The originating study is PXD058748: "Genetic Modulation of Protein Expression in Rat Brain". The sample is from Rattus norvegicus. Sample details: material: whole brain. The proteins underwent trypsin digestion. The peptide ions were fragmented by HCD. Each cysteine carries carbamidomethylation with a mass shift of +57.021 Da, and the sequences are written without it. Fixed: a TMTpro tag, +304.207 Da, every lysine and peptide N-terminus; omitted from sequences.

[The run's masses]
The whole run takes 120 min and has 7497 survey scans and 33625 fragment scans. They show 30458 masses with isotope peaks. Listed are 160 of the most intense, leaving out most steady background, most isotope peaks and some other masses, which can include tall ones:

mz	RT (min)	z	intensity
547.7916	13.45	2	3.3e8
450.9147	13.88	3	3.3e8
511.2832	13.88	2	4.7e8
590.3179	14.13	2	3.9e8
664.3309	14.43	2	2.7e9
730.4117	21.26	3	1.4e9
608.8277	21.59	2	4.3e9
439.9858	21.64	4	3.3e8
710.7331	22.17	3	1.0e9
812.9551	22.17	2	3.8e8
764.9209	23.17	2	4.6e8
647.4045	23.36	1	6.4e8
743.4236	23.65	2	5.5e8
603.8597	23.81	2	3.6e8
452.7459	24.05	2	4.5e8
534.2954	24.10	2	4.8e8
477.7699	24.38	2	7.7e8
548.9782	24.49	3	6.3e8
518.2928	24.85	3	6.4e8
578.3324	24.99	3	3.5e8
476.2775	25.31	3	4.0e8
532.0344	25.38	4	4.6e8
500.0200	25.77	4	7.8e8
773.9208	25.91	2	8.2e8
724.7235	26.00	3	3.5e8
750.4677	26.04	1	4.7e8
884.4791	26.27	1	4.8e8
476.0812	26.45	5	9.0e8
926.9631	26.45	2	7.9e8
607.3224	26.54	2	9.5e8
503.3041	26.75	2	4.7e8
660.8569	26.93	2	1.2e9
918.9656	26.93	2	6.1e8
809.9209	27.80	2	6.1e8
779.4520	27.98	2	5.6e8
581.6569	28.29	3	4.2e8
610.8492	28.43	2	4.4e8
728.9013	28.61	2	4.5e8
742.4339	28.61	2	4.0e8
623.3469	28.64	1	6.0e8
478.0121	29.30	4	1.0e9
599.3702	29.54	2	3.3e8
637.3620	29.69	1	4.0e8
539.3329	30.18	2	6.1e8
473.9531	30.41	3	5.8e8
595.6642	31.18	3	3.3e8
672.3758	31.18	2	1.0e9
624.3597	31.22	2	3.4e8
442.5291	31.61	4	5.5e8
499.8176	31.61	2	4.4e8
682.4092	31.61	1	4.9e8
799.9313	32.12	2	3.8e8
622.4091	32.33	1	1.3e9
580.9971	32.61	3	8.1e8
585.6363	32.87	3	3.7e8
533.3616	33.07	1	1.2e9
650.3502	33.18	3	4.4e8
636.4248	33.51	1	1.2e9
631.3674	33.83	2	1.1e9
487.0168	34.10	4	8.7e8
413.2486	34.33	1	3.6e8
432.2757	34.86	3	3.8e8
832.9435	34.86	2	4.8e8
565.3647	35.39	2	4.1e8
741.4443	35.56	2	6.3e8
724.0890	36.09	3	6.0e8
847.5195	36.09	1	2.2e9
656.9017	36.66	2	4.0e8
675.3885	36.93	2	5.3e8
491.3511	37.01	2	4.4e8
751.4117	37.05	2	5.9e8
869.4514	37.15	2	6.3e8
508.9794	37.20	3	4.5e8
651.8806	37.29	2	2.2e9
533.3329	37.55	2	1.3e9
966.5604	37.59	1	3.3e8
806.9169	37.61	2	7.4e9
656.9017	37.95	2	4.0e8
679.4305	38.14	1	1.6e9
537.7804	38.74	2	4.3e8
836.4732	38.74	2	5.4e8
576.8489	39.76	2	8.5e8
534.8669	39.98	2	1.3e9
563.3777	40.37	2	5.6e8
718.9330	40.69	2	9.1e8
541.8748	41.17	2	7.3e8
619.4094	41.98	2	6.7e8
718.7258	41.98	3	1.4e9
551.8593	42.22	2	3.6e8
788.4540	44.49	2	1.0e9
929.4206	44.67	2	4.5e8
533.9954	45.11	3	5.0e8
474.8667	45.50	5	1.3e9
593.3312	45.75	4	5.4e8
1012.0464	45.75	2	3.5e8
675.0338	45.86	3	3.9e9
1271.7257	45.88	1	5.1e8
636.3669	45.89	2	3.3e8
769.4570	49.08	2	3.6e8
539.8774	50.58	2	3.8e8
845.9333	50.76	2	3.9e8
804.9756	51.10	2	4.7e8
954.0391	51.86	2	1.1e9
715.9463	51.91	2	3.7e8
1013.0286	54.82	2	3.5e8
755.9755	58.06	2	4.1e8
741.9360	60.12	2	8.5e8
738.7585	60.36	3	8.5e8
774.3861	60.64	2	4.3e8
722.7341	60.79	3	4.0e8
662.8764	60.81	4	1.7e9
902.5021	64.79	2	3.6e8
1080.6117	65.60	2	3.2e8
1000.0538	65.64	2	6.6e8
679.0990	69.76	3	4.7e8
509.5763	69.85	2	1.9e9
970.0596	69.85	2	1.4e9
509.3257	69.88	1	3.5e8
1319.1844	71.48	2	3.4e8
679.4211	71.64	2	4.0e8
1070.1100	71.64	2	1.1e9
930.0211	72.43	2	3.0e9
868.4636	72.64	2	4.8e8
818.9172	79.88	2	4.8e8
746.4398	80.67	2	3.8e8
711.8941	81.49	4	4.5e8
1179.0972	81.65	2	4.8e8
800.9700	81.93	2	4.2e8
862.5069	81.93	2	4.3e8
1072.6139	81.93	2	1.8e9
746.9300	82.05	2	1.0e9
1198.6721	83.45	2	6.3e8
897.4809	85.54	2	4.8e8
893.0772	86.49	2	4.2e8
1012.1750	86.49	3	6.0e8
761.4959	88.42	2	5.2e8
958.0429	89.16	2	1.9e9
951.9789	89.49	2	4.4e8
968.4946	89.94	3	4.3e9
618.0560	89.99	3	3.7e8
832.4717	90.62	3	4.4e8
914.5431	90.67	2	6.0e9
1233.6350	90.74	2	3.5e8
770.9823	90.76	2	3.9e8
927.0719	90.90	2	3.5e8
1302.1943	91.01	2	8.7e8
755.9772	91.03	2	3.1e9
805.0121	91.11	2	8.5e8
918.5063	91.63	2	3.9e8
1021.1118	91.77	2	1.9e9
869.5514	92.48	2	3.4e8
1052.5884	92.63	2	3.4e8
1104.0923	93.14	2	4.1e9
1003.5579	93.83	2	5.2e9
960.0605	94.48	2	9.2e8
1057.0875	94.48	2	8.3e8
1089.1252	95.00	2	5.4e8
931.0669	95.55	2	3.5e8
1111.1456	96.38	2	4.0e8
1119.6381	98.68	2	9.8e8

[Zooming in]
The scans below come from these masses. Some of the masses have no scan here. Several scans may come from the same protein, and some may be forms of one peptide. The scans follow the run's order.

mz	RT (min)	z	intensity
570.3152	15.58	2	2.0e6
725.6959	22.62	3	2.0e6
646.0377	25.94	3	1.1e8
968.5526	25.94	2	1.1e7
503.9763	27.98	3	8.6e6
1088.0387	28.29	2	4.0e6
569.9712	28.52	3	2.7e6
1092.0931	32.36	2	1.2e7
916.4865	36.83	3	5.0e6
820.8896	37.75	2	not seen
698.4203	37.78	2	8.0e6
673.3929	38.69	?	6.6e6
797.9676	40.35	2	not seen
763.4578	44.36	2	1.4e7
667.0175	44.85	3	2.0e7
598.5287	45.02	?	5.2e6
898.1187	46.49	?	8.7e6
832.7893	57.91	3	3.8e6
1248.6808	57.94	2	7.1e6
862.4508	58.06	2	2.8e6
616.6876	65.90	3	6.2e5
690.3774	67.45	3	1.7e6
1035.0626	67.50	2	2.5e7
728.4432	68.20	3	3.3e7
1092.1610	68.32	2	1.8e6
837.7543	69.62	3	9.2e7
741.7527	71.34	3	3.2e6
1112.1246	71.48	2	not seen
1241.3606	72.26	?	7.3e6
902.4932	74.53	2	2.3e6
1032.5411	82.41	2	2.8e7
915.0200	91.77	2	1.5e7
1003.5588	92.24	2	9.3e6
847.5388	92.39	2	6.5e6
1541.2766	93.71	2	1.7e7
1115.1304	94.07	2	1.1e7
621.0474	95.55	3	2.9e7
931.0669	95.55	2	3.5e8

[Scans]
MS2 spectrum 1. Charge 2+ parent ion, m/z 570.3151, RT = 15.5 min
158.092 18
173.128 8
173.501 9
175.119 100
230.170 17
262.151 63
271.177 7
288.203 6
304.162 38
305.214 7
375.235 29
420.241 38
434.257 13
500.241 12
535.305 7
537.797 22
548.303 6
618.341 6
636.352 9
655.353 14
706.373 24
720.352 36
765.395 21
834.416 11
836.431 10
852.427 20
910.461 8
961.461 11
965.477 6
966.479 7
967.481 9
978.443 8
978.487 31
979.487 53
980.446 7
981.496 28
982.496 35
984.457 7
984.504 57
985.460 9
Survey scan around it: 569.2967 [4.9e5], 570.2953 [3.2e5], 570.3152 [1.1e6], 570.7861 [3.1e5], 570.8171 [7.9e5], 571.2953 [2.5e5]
Best hit: ETTESIR
Confidence: firm
Interpreted peaks:
  175.12 y1
  288.20 y2
  375.24 y3
  706.37 y6
  434.26 b1
  535.31 b2
  636.35 b3
  765.40 b4
  852.43 b5
  158.09 y1-NH3
  271.18 y2-NH3
  618.34 b3-H2O
  834.42 b5-H2O
  305.21 whole tag

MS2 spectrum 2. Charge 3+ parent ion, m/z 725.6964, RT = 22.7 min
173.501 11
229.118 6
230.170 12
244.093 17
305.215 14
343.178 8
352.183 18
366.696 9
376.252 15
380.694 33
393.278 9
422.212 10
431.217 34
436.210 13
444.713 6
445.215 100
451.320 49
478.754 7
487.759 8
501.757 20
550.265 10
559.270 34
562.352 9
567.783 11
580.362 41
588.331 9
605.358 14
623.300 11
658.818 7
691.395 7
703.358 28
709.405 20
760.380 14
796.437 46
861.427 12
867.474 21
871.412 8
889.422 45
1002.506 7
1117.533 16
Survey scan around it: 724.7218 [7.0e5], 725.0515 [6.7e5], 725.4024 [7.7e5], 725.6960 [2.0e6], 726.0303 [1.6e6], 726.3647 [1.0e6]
Best hit: AM(ox)ENGEIDQASEEK
Confidence: good
Interpreted peaks:
  451.32 y1
  580.36 y2
  709.41 y3
  796.44 y4
  867.47 y5
  376.25 b1
  562.35 y2-H2O
  691.40 y3-H2O
  588.33 b3-CH4SO
  305.22 whole tag

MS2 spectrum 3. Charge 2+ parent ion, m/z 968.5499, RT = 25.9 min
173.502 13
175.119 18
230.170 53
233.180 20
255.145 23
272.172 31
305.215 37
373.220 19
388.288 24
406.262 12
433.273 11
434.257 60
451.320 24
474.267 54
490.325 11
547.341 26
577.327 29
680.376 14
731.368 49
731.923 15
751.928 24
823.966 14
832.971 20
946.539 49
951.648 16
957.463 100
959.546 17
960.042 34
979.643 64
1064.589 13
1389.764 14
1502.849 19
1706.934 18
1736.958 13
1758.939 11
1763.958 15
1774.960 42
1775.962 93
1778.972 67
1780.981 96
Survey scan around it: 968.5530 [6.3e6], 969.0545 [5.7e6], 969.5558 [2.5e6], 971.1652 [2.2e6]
Best hit: ELKPEQETTPR
Confidence: firm
Interpreted peaks:
  175.12 y1
  272.17 y2
  373.22 y3
  474.27 y4
  731.37 y6
  957.46 y8
  1389.76 y9
  1502.85 y10
  751.93 y10 2+
  434.26 b1
  547.34 b2
  979.64 b3
  731.92 b7 2+
  832.97 b9 2+
  255.15 y2-NH3
  823.97 b9-H2O 2+
  406.26 a1
  951.65 a3
  959.55 precursor-H2O 2+
  960.04 precursor-NH3 2+
  305.22 whole tag

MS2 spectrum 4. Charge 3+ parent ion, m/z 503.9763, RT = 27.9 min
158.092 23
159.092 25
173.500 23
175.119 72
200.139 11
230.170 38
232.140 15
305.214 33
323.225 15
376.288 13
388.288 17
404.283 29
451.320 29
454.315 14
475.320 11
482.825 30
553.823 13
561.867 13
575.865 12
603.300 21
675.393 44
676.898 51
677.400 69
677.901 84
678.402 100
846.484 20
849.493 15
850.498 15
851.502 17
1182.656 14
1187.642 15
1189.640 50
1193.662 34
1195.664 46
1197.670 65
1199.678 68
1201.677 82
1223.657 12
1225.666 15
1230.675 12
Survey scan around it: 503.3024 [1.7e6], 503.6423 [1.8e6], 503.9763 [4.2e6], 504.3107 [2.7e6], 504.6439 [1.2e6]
Best hit: VAKGWQGR
Confidence: firm
Interpreted peaks:
  175.12 y1
  232.14 y2
  603.30 y5
  553.82 y7 2+
  404.28 b1
  475.32 b2
  454.32 b3 2+
  482.83 b4 2+
  575.87 b5 2+
  158.09 y1-NH3
  376.29 a1
  159.09 immonium W
  305.21 whole tag

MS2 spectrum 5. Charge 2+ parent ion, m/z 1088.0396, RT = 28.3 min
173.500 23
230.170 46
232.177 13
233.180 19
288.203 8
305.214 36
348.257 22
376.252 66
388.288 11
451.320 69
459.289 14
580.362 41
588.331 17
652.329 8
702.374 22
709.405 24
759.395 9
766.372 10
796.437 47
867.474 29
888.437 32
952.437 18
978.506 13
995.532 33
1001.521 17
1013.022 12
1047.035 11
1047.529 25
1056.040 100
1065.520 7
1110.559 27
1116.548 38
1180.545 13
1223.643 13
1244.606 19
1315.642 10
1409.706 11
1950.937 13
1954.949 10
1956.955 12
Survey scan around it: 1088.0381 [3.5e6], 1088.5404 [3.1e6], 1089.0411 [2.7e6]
Same neutral mass as scan 2, in a different charge state, but 6 min later. Shared peaks include scan 2's b1, y1, y2, y3, y4 and y5.
Best hit: AM(ox)ENGEIDQASEEK
Confidence: firm
Interpreted peaks:
  451.32 y1
  580.36 y2
  709.41 y3
  796.44 y4
  867.47 y5
  995.53 y6
  1110.56 y7
  1223.64 y8
  1409.71 y10
  376.25 b1
  652.33 b3
  766.37 b4
  952.44 b6
  1065.52 b7
  1180.55 b8
  978.51 y6-NH3
  459.29 b2-CH4SO
  588.33 b3-CH4SO
  702.37 b4-CH4SO
  759.40 b5-CH4SO
  888.44 b6-CH4SO
  1001.52 b7-CH4SO
  1116.55 b8-CH4SO
  1244.61 b9-CH4SO
  1315.64 b10-CH4SO
  348.26 a1
  1056.04 precursor-CH4SO 2+
  305.21 whole tag

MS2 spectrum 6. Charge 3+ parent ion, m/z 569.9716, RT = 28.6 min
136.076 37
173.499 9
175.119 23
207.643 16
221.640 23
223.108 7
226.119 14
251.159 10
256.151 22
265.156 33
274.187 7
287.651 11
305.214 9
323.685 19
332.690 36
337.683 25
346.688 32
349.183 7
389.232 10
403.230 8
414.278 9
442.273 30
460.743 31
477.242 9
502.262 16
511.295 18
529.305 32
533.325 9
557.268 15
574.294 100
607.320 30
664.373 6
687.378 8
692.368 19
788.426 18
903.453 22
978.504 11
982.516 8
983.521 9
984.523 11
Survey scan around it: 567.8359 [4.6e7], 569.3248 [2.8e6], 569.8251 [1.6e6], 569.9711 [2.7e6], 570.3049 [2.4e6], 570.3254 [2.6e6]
Best hit: HSYIDTIPQSSR
Confidence: firm
Interpreted peaks:
  175.12 y1
  349.18 y3
  477.24 y4
  574.29 y5
  287.65 y5 2+
  687.38 y6
  788.43 y7
  903.45 y8
  442.27 b1
  221.64 b1 2+
  529.31 b2
  265.16 b2 2+
  692.37 b3
  346.69 b3 2+
  403.23 b4 2+
  460.74 b5 2+
  557.27 y5-NH3
  511.30 b2-H2O
  256.15 b2-H2O 2+
  337.68 b3-H2O 2+
  502.26 b6-H2O 2+
  414.28 a1
  664.37 a3
  226.12 int. PQ
  136.08 immonium Y
  305.21 whole tag

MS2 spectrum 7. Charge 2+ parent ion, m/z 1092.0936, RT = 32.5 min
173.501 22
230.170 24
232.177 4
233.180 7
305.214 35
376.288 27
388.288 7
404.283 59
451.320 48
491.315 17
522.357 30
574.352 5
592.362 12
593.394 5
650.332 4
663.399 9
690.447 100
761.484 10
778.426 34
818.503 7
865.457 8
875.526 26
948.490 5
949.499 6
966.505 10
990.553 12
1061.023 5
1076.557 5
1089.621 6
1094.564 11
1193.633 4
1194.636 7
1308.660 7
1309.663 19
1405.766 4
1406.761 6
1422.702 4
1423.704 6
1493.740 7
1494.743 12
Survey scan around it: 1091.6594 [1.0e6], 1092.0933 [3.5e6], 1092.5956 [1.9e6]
Best hit: VSTADSTQVDGGAPAAK
Confidence: firm
Interpreted peaks:
  451.32 y1
  522.36 y2
  593.39 y3
  690.45 y4
  761.48 y5
  818.50 y6
  875.53 y7
  990.55 y8
  1089.62 y9
  1405.77 y12
  404.28 b1
  491.32 b2
  592.36 b3
  663.40 b4
  778.43 b5
  865.46 b6
  966.51 b7
  1094.56 b8
  1193.63 b9
  1308.66 b10
  1422.70 b12
  1493.74 b13
  574.35 b3-H2O
  948.49 b7-H2O
  1076.56 b8-H2O
  376.29 a1
  305.21 whole tag
  1406.76 y12 isotope
  1423.70 b12 isotope
  1494.74 b13 isotope

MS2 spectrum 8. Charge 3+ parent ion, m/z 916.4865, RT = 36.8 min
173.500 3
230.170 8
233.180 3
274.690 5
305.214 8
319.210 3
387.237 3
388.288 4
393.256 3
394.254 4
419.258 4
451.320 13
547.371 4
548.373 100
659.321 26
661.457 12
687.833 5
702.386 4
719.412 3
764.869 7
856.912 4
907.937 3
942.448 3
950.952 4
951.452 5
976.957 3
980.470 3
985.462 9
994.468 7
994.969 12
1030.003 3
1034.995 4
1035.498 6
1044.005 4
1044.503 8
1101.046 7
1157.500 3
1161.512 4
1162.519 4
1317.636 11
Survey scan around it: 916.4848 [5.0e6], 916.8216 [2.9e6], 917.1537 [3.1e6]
Best hit: NSGRPQEEDGPGPSTSSVIPK
Confidence: firm
Interpreted peaks:
  451.32 y1
  548.37 y2
  274.69 y2 2+
  661.46 y3
  419.26 b1
  719.41 b4
  1317.64 b9
  659.32 b9 2+
  687.83 b10 2+
  764.87 b12 2+
  856.91 b14 2+
  950.95 b16 2+
  994.47 b17 2+
  1044.01 b18 2+
  702.39 b4-NH3
  985.46 b17-H2O 2+
  1035.00 b18-H2O 2+
  1035.50 b18-NH3 2+
  305.21 whole tag
  951.45 b16 2+ isotope
  994.97 b17 2+ isotope
  1044.50 b18 2+ isotope

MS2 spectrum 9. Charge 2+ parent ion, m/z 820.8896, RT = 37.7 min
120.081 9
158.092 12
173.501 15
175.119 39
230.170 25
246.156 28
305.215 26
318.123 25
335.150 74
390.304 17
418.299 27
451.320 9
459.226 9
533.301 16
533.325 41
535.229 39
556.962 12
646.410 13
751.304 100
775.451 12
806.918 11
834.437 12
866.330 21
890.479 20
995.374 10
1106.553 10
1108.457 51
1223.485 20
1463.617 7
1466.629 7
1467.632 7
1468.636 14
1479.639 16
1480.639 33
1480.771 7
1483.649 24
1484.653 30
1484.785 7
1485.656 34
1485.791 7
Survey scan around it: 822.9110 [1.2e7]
Best hit: LDIEDSEAECR
Confidence: firm
Interpreted peaks:
  175.12 y1
  335.15 y2
  535.23 y4
  751.30 y6
  866.33 y7
  995.37 y8
  1108.46 y9
  1223.49 y10
  418.30 b1
  533.33 b2
  646.41 b3
  775.45 b4
  890.48 b5
  1106.55 b7
  158.09 y1-NH3
  318.12 y2-NH3
  390.30 a1
  305.22 whole tag

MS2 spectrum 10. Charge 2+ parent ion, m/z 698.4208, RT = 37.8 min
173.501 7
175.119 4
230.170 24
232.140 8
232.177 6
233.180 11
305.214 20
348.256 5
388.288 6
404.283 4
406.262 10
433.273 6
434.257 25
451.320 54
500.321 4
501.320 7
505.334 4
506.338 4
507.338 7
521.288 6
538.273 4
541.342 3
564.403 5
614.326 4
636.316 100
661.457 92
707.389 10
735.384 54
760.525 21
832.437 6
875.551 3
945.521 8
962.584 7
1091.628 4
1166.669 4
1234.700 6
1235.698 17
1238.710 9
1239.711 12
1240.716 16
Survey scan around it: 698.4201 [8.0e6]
Best hit: ESDVPLK
Confidence: firm
Interpreted peaks:
  451.32 y1
  564.40 y2
  661.46 y3
  760.53 y4
  875.55 y5
  962.58 y6
  434.26 b1
  521.29 b2
  636.32 b3
  735.38 b4
  832.44 b5
  945.52 b6
  406.26 a1
  707.39 a4
  305.21 whole tag

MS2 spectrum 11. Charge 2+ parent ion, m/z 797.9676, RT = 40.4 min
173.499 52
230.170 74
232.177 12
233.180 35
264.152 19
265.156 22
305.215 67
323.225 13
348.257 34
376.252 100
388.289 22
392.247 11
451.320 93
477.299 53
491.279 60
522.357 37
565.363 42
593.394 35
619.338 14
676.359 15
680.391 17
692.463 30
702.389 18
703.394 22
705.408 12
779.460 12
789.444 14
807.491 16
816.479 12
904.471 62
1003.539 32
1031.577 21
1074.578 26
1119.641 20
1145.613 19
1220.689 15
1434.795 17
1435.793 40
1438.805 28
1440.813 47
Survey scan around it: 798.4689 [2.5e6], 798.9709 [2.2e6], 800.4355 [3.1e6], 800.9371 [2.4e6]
Best hit: ATPEIVDNK
Confidence: firm
Interpreted peaks:
  451.32 y1
  565.36 y2
  680.39 y3
  779.46 y4
  376.25 b1
  477.30 b2
  703.39 b4
  816.48 b5
  348.26 a1
  305.22 whole tag
Likely co-fragmented peptide: ADQGLDVAAK [z=2] - b2 491.28, y2 522.36, y3 593.39, b3 619.34, b4 676.36, y4 692.46, b5 789.44, y5 807.49, b6 904.47, b7 1003.54, b8 1074.58, b9 1145.61, y9 1220.69

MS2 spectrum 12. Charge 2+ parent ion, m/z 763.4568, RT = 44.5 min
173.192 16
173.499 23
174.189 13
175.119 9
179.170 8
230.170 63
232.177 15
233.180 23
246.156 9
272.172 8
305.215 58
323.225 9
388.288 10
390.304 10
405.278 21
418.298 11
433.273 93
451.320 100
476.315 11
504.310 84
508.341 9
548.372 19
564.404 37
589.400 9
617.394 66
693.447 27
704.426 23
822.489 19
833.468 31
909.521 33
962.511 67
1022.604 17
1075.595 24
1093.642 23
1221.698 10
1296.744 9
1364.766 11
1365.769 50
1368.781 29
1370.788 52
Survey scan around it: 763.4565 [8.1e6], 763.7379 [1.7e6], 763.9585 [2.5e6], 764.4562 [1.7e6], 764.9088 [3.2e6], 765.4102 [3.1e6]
Best hit: QALSEEIK
Confidence: firm
Interpreted peaks:
  451.32 y1
  564.40 y2
  693.45 y3
  822.49 y4
  909.52 y5
  1022.60 y6
  1093.64 y7
  433.27 b1
  504.31 b2
  617.39 b3
  704.43 b4
  833.47 b5
  962.51 b6
  1075.60 b7
  405.28 a1
  476.32 a2
  589.40 a3
  305.22 whole tag

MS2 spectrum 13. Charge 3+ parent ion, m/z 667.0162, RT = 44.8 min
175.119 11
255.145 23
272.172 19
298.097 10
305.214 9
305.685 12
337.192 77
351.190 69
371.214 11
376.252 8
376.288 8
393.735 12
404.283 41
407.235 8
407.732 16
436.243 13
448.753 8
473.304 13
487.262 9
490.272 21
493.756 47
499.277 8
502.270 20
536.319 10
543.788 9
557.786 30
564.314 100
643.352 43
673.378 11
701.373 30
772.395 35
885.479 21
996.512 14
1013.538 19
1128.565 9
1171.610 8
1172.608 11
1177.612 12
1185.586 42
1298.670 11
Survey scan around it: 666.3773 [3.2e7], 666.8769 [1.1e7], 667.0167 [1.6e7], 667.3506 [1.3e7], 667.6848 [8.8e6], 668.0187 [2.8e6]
Best hit: VCHLGDQLEGVNTPR
Confidence: firm
Interpreted peaks:
  175.12 y1
  272.17 y2
  487.26 y4
  643.35 y6
  772.40 y7
  885.48 y8
  1013.54 y9
  1128.57 y10
  1185.59 y11
  1298.67 y12
  404.28 b1
  564.31 b2
  701.37 b3
  351.19 b3 2+
  407.73 b4 2+
  436.24 b5 2+
  493.76 b6 2+
  557.79 b7 2+
  255.15 y2-NH3
  996.51 y9-NH3
  376.29 a1
  536.32 a2
  673.38 a3
  298.10 int. CH
  305.21 whole tag

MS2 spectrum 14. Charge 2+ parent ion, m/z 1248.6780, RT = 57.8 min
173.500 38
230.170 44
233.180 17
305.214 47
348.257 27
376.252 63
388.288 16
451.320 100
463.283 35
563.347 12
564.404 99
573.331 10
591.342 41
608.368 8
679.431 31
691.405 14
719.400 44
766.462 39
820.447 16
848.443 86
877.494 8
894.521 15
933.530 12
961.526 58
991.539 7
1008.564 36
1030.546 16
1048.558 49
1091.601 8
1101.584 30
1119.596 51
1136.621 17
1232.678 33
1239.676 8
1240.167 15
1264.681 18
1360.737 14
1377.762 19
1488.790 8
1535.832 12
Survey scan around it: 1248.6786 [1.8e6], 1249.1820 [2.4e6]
Best hit: ASQQELSALQQNQSDLK
Confidence: firm
Interpreted peaks:
  451.32 y1
  564.40 y2
  679.43 y3
  766.46 y4
  894.52 y5
  1008.56 y6
  1136.62 y7
  1264.68 y8
  1377.76 y9
  1535.83 y11
  376.25 b1
  463.28 b2
  591.34 b3
  719.40 b4
  848.44 b5
  961.53 b6
  1048.56 b7
  1119.60 b8
  1232.68 b9
  1360.74 b10
  1488.79 b11
  877.49 y5-NH3
  991.54 y6-NH3
  573.33 b3-H2O
  1030.55 b7-H2O
  1101.58 b8-H2O
  348.26 a1
  563.35 a3
  691.41 a4
  820.45 a5
  933.53 a6
  1091.60 a8
  1239.68 precursor-H2O 2+
  1240.17 precursor-NH3 2+
  305.21 whole tag

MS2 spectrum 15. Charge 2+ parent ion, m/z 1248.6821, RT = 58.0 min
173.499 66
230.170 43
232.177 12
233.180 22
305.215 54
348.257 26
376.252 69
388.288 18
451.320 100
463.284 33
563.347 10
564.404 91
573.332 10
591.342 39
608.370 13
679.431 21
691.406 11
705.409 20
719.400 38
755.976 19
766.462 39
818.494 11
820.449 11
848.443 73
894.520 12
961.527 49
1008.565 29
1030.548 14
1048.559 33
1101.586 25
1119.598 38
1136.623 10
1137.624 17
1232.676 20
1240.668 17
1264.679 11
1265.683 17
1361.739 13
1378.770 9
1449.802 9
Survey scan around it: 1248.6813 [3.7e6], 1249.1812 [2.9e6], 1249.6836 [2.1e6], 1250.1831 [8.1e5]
Same precursor as scan 14 and at about the same time. Recurring here: scan 14's y1, y2, y3, y4, y5, y6, y7 and y8.
Best hit: ASQQELSALQQNQSDLK
Confidence: firm
Interpreted peaks:
  451.32 y1
  564.40 y2
  679.43 y3
  766.46 y4
  894.52 y5
  1008.57 y6
  1136.62 y7
  1264.68 y8
  376.25 b1
  463.28 b2
  591.34 b3
  719.40 b4
  848.44 b5
  961.53 b6
  1048.56 b7
  1119.60 b8
  1232.68 b9
  573.33 b3-H2O
  1030.55 b7-H2O
  1101.59 b8-H2O
  348.26 a1
  563.35 a3
  691.41 a4
  820.45 a5
  305.22 whole tag

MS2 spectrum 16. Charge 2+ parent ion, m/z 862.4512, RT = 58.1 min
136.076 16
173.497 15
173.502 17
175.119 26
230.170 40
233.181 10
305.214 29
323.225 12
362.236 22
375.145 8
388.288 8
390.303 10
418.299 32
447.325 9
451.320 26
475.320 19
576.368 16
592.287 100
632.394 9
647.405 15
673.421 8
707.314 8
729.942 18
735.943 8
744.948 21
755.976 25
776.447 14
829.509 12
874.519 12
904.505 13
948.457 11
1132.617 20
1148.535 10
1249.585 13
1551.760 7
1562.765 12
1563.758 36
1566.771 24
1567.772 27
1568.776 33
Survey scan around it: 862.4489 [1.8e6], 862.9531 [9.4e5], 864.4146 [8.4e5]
Best hit: GITAEQLDSLGCR
Confidence: firm
Interpreted peaks:
  175.12 y1
  592.29 y5
  707.31 y6
  948.46 y8
  1148.54 y10
  1249.59 y11
  362.24 b1
  475.32 b2
  576.37 b3
  647.41 b4
  776.45 b5
  904.51 b6
  1132.62 b8
  375.15 y3-NH3
  447.33 a2
  305.21 whole tag

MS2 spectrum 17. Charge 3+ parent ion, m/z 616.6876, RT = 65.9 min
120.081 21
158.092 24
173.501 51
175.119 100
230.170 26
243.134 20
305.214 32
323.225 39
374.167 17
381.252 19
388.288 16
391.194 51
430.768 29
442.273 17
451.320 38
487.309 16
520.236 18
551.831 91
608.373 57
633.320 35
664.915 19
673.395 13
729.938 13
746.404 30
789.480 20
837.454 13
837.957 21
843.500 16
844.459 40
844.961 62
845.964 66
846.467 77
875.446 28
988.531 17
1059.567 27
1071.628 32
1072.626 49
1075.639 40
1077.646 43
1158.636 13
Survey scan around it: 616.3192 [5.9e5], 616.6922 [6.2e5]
Best hit: RQTVALELLESER
Confidence: firm
Interpreted peaks:
  175.12 y1
  391.19 y3
  520.24 y4
  633.32 y5
  746.40 y6
  875.45 y7
  988.53 y8
  1059.57 y9
  1158.64 y10
  430.77 b5 2+
  487.31 b6 2+
  551.83 b7 2+
  608.37 b8 2+
  664.92 b9 2+
  158.09 y1-NH3
  374.17 y3-NH3
  673.40 b3-NH3
  843.50 b5-NH3
  243.13 int. LE
  305.21 whole tag

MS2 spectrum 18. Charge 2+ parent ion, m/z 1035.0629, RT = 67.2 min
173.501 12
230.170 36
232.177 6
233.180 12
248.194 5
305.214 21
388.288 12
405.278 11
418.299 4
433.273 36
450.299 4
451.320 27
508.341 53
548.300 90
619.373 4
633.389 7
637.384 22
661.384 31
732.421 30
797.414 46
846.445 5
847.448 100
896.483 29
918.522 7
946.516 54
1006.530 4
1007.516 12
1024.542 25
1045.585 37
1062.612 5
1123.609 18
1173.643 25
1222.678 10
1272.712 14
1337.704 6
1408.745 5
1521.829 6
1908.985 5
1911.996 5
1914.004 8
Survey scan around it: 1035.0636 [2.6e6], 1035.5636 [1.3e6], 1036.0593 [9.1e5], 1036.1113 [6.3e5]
Best hit: QDLADVVQVCEGK
Confidence: firm
Interpreted peaks:
  451.32 y1
  508.34 y2
  637.38 y3
  797.41 y4
  896.48 y5
  1024.54 y6
  1123.61 y7
  1222.68 y8
  1337.70 y9
  1408.75 y10
  1521.83 y11
  433.27 b1
  548.30 b2
  661.38 b3
  732.42 b4
  847.45 b5
  946.52 b6
  1045.59 b7
  1173.64 b8
  1272.71 b9
  619.37 y3-H2O
  1006.53 y6-H2O
  1007.52 y6-NH3
  405.28 a1
  633.39 a3
  918.52 a6
  305.21 whole tag

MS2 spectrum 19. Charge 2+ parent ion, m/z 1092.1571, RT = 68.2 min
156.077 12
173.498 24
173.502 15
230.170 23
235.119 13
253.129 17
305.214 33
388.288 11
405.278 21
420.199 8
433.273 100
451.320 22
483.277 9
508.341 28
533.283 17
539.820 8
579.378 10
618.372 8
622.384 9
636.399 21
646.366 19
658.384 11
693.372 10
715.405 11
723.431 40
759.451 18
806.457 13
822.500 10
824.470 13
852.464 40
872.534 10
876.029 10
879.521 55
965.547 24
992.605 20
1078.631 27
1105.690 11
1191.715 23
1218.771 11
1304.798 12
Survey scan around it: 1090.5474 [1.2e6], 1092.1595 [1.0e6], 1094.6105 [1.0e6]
Best hit: QPQGHLLLIGVSGAGK
Confidence: firm
Interpreted peaks:
  451.32 y1
  508.34 y2
  579.38 y3
  636.40 y4
  723.43 y5
  822.50 y6
  879.52 y7
  992.61 y8
  1105.69 y9
  1218.77 y10
  876.03 y15 2+
  433.27 b1
  658.38 b3
  715.41 b4
  852.46 b5
  965.55 b6
  1078.63 b7
  1191.72 b8
  1304.80 b9
  405.28 a1
  824.47 a5
  420.20 int. PQGH
  533.28 int. PQGHL
  646.37 int. PQGHLL
  305.21 whole tag

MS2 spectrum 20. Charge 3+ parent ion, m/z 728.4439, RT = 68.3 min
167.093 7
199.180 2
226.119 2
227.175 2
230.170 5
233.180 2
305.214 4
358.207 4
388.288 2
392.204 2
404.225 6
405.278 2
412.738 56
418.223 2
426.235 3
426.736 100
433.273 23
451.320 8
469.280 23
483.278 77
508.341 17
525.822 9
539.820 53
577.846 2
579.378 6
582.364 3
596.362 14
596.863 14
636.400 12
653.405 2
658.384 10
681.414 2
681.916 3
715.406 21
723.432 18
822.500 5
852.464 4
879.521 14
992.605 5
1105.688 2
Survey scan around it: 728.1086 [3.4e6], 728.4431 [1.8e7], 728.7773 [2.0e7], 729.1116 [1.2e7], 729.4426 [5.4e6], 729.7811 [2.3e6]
Same neutral mass as scan 19, in a different charge state and at about the same time. Recurring here: scan 19's y2, y3, y4, y5, y6, y7, y8 and y9.
Best hit: QPQGHLLLIGVSGAGK
Confidence: firm
Interpreted peaks:
  451.32 y1
  508.34 y2
  579.38 y3
  636.40 y4
  723.43 y5
  822.50 y6
  879.52 y7
  992.61 y8
  1105.69 y9
  433.27 b1
  658.38 b3
  715.41 b4
  852.46 b5
  426.74 b5 2+
  483.28 b6 2+
  539.82 b7 2+
  596.36 b8 2+
  681.41 b10 2+
  418.22 b5-NH3 2+
  405.28 a1
  199.18 int. LL-CO
  226.12 int. PQ
  227.18 int. LL
  305.21 whole tag
  596.86 b8 2+ isotope

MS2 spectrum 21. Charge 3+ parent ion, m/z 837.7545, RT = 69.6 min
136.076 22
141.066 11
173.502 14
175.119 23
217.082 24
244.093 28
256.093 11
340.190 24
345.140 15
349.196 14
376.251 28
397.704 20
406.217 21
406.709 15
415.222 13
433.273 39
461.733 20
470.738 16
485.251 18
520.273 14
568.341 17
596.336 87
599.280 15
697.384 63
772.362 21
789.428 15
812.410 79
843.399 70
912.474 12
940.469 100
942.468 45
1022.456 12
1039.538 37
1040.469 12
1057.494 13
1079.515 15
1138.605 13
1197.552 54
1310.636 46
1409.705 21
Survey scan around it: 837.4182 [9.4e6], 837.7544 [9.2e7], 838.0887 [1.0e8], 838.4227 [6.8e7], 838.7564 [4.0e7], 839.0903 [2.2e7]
Best hit: SFGTDFVILEDSICYERR
Confidence: tentative
Interpreted peaks:
  175.12 y1
  596.34 b3
  697.38 b4
  812.41 b5
  568.34 a3
  136.08 immonium Y

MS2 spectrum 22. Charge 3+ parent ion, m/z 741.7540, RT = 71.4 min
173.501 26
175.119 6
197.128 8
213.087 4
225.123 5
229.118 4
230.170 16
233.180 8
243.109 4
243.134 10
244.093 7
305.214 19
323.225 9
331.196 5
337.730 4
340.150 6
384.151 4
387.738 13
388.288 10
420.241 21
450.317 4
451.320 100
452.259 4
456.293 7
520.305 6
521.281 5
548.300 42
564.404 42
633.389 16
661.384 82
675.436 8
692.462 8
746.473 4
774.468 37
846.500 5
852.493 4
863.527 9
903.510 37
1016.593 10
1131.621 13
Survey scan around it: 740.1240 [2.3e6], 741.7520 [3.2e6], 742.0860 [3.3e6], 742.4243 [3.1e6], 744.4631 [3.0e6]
Best hit: DQIIELDQTGNQLK
Confidence: firm
Interpreted peaks:
  451.32 y1
  564.40 y2
  692.46 y3
  863.53 y5
  420.24 b1
  548.30 b2
  661.38 b3
  774.47 b4
  903.51 b5
  1016.59 b6
  1131.62 b7
  675.44 y3-NH3
  846.50 y5-NH3
  520.31 a2
  633.39 a3
  746.47 a4
  225.12 int. IE-H2O
  229.12 int. LD
  243.11 int. NQ
  243.13 int. IE
  244.09 int. DQ
  305.21 whole tag

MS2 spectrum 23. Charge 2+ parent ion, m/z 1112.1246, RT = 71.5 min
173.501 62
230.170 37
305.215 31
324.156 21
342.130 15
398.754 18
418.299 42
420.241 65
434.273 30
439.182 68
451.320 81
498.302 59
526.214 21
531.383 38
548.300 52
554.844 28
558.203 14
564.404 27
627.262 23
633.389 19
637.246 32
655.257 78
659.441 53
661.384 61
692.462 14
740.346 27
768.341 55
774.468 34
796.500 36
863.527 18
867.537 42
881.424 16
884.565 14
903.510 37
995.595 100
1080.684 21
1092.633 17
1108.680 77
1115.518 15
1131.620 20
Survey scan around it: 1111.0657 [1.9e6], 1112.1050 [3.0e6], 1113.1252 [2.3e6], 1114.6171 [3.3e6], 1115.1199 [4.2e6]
Same neutral mass as scan 22, at another charge and at about the same time. Shared peaks include that scan's b3, b4, b5, b7, y1, y2, y3 and y5.
Best hit: DQIIELDQTGNQLK
Confidence: firm
Interpreted peaks:
  451.32 y1
  564.40 y2
  692.46 y3
  863.53 y5
  1092.63 y7
  420.24 b1
  548.30 b2
  661.38 b3
  774.47 b4
  903.51 b5
  1131.62 b7
  633.39 a3
  305.22 whole tag

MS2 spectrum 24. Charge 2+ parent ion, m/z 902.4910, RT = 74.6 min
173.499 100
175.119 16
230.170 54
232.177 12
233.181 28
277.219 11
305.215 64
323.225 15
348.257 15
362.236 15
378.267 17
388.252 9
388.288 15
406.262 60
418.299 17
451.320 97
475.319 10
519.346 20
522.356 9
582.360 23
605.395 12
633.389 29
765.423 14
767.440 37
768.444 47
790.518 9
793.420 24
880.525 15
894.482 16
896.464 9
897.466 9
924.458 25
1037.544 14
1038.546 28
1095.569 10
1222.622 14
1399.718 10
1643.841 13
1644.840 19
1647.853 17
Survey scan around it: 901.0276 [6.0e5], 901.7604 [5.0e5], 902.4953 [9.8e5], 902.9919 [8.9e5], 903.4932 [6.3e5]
Best hit: TLNCMIGQMK
Confidence: firm
Interpreted peaks:
  451.32 y1
  582.36 y2
  767.44 y4
  880.53 y5
  406.26 b1
  519.35 b2
  633.39 b3
  793.42 b4
  924.46 b5
  1037.54 b6
  1222.62 b8
  378.27 a1
  605.40 a3
  765.42 a4
  896.46 a5
  305.22 whole tag
  897.47 a5 isotope

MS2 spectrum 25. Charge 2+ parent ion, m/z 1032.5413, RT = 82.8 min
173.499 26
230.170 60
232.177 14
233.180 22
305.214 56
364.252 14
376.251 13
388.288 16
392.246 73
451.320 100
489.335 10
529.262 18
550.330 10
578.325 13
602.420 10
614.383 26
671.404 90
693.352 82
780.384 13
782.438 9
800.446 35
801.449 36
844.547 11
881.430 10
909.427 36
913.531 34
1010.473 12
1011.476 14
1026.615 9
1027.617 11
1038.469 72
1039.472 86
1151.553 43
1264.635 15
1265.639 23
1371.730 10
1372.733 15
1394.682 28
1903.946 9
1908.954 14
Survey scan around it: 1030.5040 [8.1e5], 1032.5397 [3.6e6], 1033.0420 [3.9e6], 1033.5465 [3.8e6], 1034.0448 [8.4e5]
Best hit: SWDSEEILEGYK
Confidence: firm
Interpreted peaks:
  451.32 y1
  614.38 y2
  671.40 y3
  800.45 y4
  913.53 y5
  1026.62 y6
  1371.73 y9
  392.25 b1
  578.33 b2
  693.35 b3
  780.38 b4
  909.43 b5
  1038.47 b6
  1151.55 b7
  1264.64 b8
  782.44 y4-H2O
  364.25 a1
  550.33 a2
  881.43 a5
  1010.47 a6
  305.21 whole tag
  801.45 y4 isotope
  1011.48 a6 isotope
  1027.62 y6 isotope
  1039.47 b6 isotope
  1265.64 b8 isotope
  1372.73 y9 isotope

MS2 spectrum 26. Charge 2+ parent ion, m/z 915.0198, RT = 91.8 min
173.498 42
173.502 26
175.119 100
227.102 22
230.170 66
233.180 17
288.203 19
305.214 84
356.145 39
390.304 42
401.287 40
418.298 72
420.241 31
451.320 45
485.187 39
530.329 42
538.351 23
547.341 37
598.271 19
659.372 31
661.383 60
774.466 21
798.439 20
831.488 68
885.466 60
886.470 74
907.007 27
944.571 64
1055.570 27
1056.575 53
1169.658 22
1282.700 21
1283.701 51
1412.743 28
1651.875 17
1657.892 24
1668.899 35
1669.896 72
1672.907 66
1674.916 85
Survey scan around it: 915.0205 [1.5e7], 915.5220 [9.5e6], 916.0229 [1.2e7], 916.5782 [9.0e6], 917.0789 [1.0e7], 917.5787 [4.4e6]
Best hit: LENLGIPEEELLR
Confidence: firm
Interpreted peaks:
  175.12 y1
  288.20 y2
  401.29 y3
  530.33 y4
  659.37 y5
  885.47 y7
  1055.57 y9
  1282.70 y11
  418.30 b1
  547.34 b2
  661.38 b3
  774.47 b4
  831.49 b5
  944.57 b6
  390.30 a1
  227.10 int. PE
  356.15 int. PEE
  485.19 int. PEEE
  598.27 int. PEEEL
  305.21 whole tag

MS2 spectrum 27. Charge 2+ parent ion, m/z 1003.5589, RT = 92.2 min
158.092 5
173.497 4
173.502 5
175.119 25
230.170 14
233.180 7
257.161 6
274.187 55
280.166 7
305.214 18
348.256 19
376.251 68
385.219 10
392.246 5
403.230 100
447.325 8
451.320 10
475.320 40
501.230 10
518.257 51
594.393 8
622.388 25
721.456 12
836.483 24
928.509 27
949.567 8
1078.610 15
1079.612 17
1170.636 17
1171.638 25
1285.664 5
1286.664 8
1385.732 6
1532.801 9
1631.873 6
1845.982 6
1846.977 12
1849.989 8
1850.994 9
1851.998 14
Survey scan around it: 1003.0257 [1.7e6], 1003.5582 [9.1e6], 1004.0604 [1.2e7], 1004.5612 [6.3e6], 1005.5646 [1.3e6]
Best hit: AVFVDLEPTVIDEVR
Confidence: firm
Interpreted peaks:
  175.12 y1
  274.19 y2
  403.23 y3
  518.26 y4
  928.51 y8
  1170.64 y10
  1285.66 y11
  376.25 b1
  475.32 b2
  622.39 b3
  721.46 b4
  836.48 b5
  949.57 b6
  1078.61 b7
  158.09 y1-NH3
  257.16 y2-NH3
  385.22 y3-H2O
  501.23 y4-NH3
  348.26 a1
  447.33 a2
  594.39 a3
  305.21 whole tag
  1079.61 b7 isotope

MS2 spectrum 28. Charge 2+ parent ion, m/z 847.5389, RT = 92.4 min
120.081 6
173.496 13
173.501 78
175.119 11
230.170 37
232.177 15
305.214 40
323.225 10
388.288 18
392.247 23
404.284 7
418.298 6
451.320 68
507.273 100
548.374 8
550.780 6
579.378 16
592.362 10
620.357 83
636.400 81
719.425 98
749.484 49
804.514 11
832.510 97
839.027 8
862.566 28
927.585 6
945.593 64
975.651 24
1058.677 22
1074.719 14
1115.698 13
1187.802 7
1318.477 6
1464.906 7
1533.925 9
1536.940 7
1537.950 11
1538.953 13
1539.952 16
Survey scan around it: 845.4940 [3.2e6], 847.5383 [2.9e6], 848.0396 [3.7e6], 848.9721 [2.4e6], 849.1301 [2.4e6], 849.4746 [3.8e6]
Best hit: SDIVLLLGQK
Confidence: firm
Interpreted peaks:
  451.32 y1
  579.38 y2
  636.40 y3
  749.48 y4
  862.57 y5
  975.65 y6
  1074.72 y7
  1187.80 y8
  392.25 b1
  507.27 b2
  620.36 b3
  719.43 b4
  832.51 b5
  945.59 b6
  1058.68 b7
  1115.70 b8
  927.59 b6-H2O
  592.36 a3
  804.51 a5
  839.03 precursor-NH3 2+
  305.21 whole tag

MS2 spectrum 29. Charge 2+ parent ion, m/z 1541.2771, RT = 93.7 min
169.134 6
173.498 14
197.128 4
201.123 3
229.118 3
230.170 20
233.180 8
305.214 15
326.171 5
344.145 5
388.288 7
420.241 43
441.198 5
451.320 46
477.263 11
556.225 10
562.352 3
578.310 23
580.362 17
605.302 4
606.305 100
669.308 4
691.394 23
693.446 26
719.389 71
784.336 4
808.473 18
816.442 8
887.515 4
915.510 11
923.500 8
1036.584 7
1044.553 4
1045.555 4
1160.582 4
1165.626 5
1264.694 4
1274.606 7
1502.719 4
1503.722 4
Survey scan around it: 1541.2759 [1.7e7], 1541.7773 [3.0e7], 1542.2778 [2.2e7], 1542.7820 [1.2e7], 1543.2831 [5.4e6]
Best hit: DGELPVEDDIDLSDVELDDLEK
Confidence: firm
Interpreted peaks:
  451.32 y1
  580.36 y2
  693.45 y3
  808.47 y4
  923.50 y5
  1036.58 y6
  1165.63 y7
  1264.69 y8
  420.24 b1
  477.26 b2
  606.31 b3
  719.39 b4
  816.44 b5
  915.51 b6
  1044.55 b7
  1274.61 b9
  1502.72 b11
  562.35 y2-H2O
  578.31 a3
  691.39 a4
  887.52 a6
  169.13 int. PV-CO
  197.13 int. PV
  201.12 int. LS
  229.12 int. VE
  326.17 int. PVE
  344.15 int. VED
  441.20 int. PVED
  556.23 int. PVEDD
  669.31 int. PVEDDI
  305.21 whole tag
  1045.56 b7 isotope
  1503.72 b11 isotope

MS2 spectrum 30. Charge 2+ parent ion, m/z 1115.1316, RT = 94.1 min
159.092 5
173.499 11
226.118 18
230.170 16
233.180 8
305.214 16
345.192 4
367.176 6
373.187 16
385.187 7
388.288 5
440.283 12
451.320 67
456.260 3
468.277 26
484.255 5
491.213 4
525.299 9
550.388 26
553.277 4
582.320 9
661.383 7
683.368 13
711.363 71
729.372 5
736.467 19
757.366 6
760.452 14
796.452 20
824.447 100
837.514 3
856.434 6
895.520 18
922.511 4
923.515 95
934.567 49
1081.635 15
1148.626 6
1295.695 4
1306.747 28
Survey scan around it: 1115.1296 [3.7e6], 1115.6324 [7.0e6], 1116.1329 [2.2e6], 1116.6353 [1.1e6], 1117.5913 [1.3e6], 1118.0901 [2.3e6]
Best hit: YGGELVPQFPTWVK
Confidence: firm
Interpreted peaks:
  451.32 y1
  550.39 y2
  736.47 y3
  837.51 y4
  934.57 y5
  1081.64 y6
  1306.75 y8
  468.28 b1
  525.30 b2
  582.32 b3
  711.36 b4
  824.45 b5
  923.52 b6
  1148.63 b8
  1295.70 b9
  440.28 a1
  683.37 a4
  796.45 a5
  895.52 a6
  226.12 int. PQ
  367.18 int. PTW-H2O
  373.19 int. PQF
  385.19 int. PTW
  484.26 int. PTWV
  757.37 int. PQFPTW
  159.09 immonium W
  305.21 whole tag

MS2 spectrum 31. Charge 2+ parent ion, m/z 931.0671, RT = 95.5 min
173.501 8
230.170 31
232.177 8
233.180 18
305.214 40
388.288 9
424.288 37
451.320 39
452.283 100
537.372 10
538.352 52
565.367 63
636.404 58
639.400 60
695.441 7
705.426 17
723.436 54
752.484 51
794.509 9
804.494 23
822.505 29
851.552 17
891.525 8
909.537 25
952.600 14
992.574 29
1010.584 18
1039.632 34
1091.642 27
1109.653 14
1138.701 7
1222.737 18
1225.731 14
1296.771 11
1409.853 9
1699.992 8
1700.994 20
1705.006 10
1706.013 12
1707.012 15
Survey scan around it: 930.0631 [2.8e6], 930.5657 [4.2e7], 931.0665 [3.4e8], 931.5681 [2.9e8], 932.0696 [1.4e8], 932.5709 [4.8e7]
Best hit: FLASVSTVLTSK
Confidence: firm
Interpreted peaks:
  451.32 y1
  538.35 y2
  639.40 y3
  752.48 y4
  851.55 y5
  952.60 y6
  1039.63 y7
  1138.70 y8
  1225.73 y9
  1296.77 y10
  1409.85 y11
  705.43 y11 2+
  452.28 b1
  565.37 b2
  636.40 b3
  723.44 b4
  822.51 b5
  909.54 b6
  1010.58 b7
  1109.65 b8
  1222.74 b9
  804.49 b5-H2O
  891.53 b6-H2O
  992.57 b7-H2O
  1091.64 b8-H2O
  424.29 a1
  537.37 a2
  695.44 a4
  794.51 a5
  305.21 whole tag

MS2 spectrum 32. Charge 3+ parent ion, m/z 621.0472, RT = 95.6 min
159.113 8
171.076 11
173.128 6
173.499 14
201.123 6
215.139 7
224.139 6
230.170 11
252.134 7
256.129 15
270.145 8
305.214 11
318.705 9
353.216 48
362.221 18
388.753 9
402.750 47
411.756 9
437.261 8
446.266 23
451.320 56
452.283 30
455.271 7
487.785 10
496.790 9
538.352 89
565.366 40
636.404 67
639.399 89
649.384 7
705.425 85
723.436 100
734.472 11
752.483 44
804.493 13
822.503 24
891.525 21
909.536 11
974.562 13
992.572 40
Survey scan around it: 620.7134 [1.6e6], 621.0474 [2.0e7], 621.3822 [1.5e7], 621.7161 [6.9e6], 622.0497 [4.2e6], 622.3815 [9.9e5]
The same neutral mass as scan 31, at another charge and at about the same time. Shared peaks include scan 31's b4, b5, b6, y1, y2, y3, y4 and y11 2+.
Best hit: FLASVSTVLTSK
Confidence: firm
Interpreted peaks:
  451.32 y1
  538.35 y2
  639.40 y3
  752.48 y4
  705.43 y11 2+
  452.28 b1
  565.37 b2
  636.40 b3
  723.44 b4
  822.50 b5
  909.54 b6
  734.47 y4-H2O
  804.49 b5-H2O
  891.53 b6-H2O
  992.57 b7-H2O
  173.13 int. TV-CO
  201.12 int. TV
  215.14 int. LT
  305.21 whole tag

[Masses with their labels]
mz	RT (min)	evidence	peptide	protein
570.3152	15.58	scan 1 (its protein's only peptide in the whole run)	ETTESIR	Poldip2 (rests on one peptide)
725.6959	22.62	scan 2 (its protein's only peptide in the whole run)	AM(ox)ENGEIDQASEEK	Osbpl1a (rests on one peptide)
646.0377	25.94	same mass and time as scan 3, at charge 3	ELKPEQETTPR	Epb41l1
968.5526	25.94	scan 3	ELKPEQETTPR	Epb41l1
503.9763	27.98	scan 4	VAKGWQGR	Ncan
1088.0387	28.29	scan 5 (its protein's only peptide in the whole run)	AM(ox)ENGEIDQASEEK	Osbpl1a (rests on one peptide)
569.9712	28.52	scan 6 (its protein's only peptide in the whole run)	HSYIDTIPQSSR	Cdkl5 (rests on one peptide)
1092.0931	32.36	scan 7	VSTADSTQVDGGAPAAK	Epb41l1
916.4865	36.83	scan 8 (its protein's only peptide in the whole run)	NSGRPQEEDGPGPSTSSVIPK	Selenos (rests on one peptide)
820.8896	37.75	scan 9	LDIEDSEAECR	Macf1
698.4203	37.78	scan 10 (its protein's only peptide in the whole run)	ESDVPLK	Mydgf (rests on one peptide)
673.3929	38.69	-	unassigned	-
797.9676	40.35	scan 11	ATPEIVDNK	Flnb
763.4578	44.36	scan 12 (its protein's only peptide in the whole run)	QALSEEIK	Guk1 (rests on one peptide)
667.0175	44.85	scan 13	VCHLGDQLEGVNTPR	Exoc5
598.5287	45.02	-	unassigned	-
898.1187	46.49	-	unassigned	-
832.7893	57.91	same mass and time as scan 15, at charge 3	ASQQELSALQQNQSDLK	Macf1
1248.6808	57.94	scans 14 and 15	ASQQELSALQQNQSDLK	Macf1
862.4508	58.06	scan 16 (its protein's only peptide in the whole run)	GITAEQLDSLGCR	Qtrt1 (rests on one peptide)
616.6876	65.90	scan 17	RQTVALELLESER	Arhgef33
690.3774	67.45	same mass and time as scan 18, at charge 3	QDLADVVQVCEGK	Dync1h1
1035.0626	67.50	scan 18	QDLADVVQVCEGK	Dync1h1
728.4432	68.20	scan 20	QPQGHLLLIGVSGAGK	Dync1h1
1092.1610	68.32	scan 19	QPQGHLLLIGVSGAGK	Dync1h1
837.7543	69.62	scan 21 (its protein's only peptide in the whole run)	SFGTDFVILEDSICYERR (uncertain)	Dpy19l3, if the peptide is right (rests on one peptide)
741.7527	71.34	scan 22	DQIIELDQTGNQLK	Macf1
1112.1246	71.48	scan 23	DQIIELDQTGNQLK	Macf1
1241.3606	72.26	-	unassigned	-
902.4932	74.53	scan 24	TLNCMIGQMK	Exoc5
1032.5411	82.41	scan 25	SWDSEEILEGYK	Nars1
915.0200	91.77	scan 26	LENLGIPEEELLR	Dr1
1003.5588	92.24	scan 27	AVFVDLEPTVIDEVR	Tuba1b (or a close relative)
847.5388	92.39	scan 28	SDIVLLLGQK	Fer
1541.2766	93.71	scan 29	DGELPVEDDIDLSDVELDDLEK	Pdia6
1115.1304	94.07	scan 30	YGGELVPQFPTWVK	Flnb
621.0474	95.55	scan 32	FLASVSTVLTSK	Hba1 (or a close relative)
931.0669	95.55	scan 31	FLASVSTVLTSK	Hba1 (or a close relative)

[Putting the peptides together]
- Scans 3 and 7: 2 peptides of Band 4.1-like protein 1 (Epb41l1, Q9WTP0). These scans cover residues 481-491 and 720-736 of its 879 residues.
- Scans 9, 14, 15, 22 and 23: 3 peptides of Microtubule-actin cross-linking factor 1 (Macf1, D3ZHV2). These scans cover residues 1577-1593, 3112-3122 and 4539-4552 of its 5430 residues.
- Scans 11 and 30: 2 peptides of Filamin B (Flnb, A0A0G2JXT8). These scans cover residues 1208-1221 and 1772-1780 of its 2602 residues.
- Scans 13 and 24: 2 peptides of Exocyst complex component 5 (Exoc5, P97878). These scans cover residues 110-124 and 539-548 of its 708 residues.
- Scans 18, 19 and 20: 2 peptides of Cytoplasmic dynein 1 heavy chain 1 (Dync1h1, P38650). These scans cover residues 2926-2941 and 4427-4439 of its 4644 residues.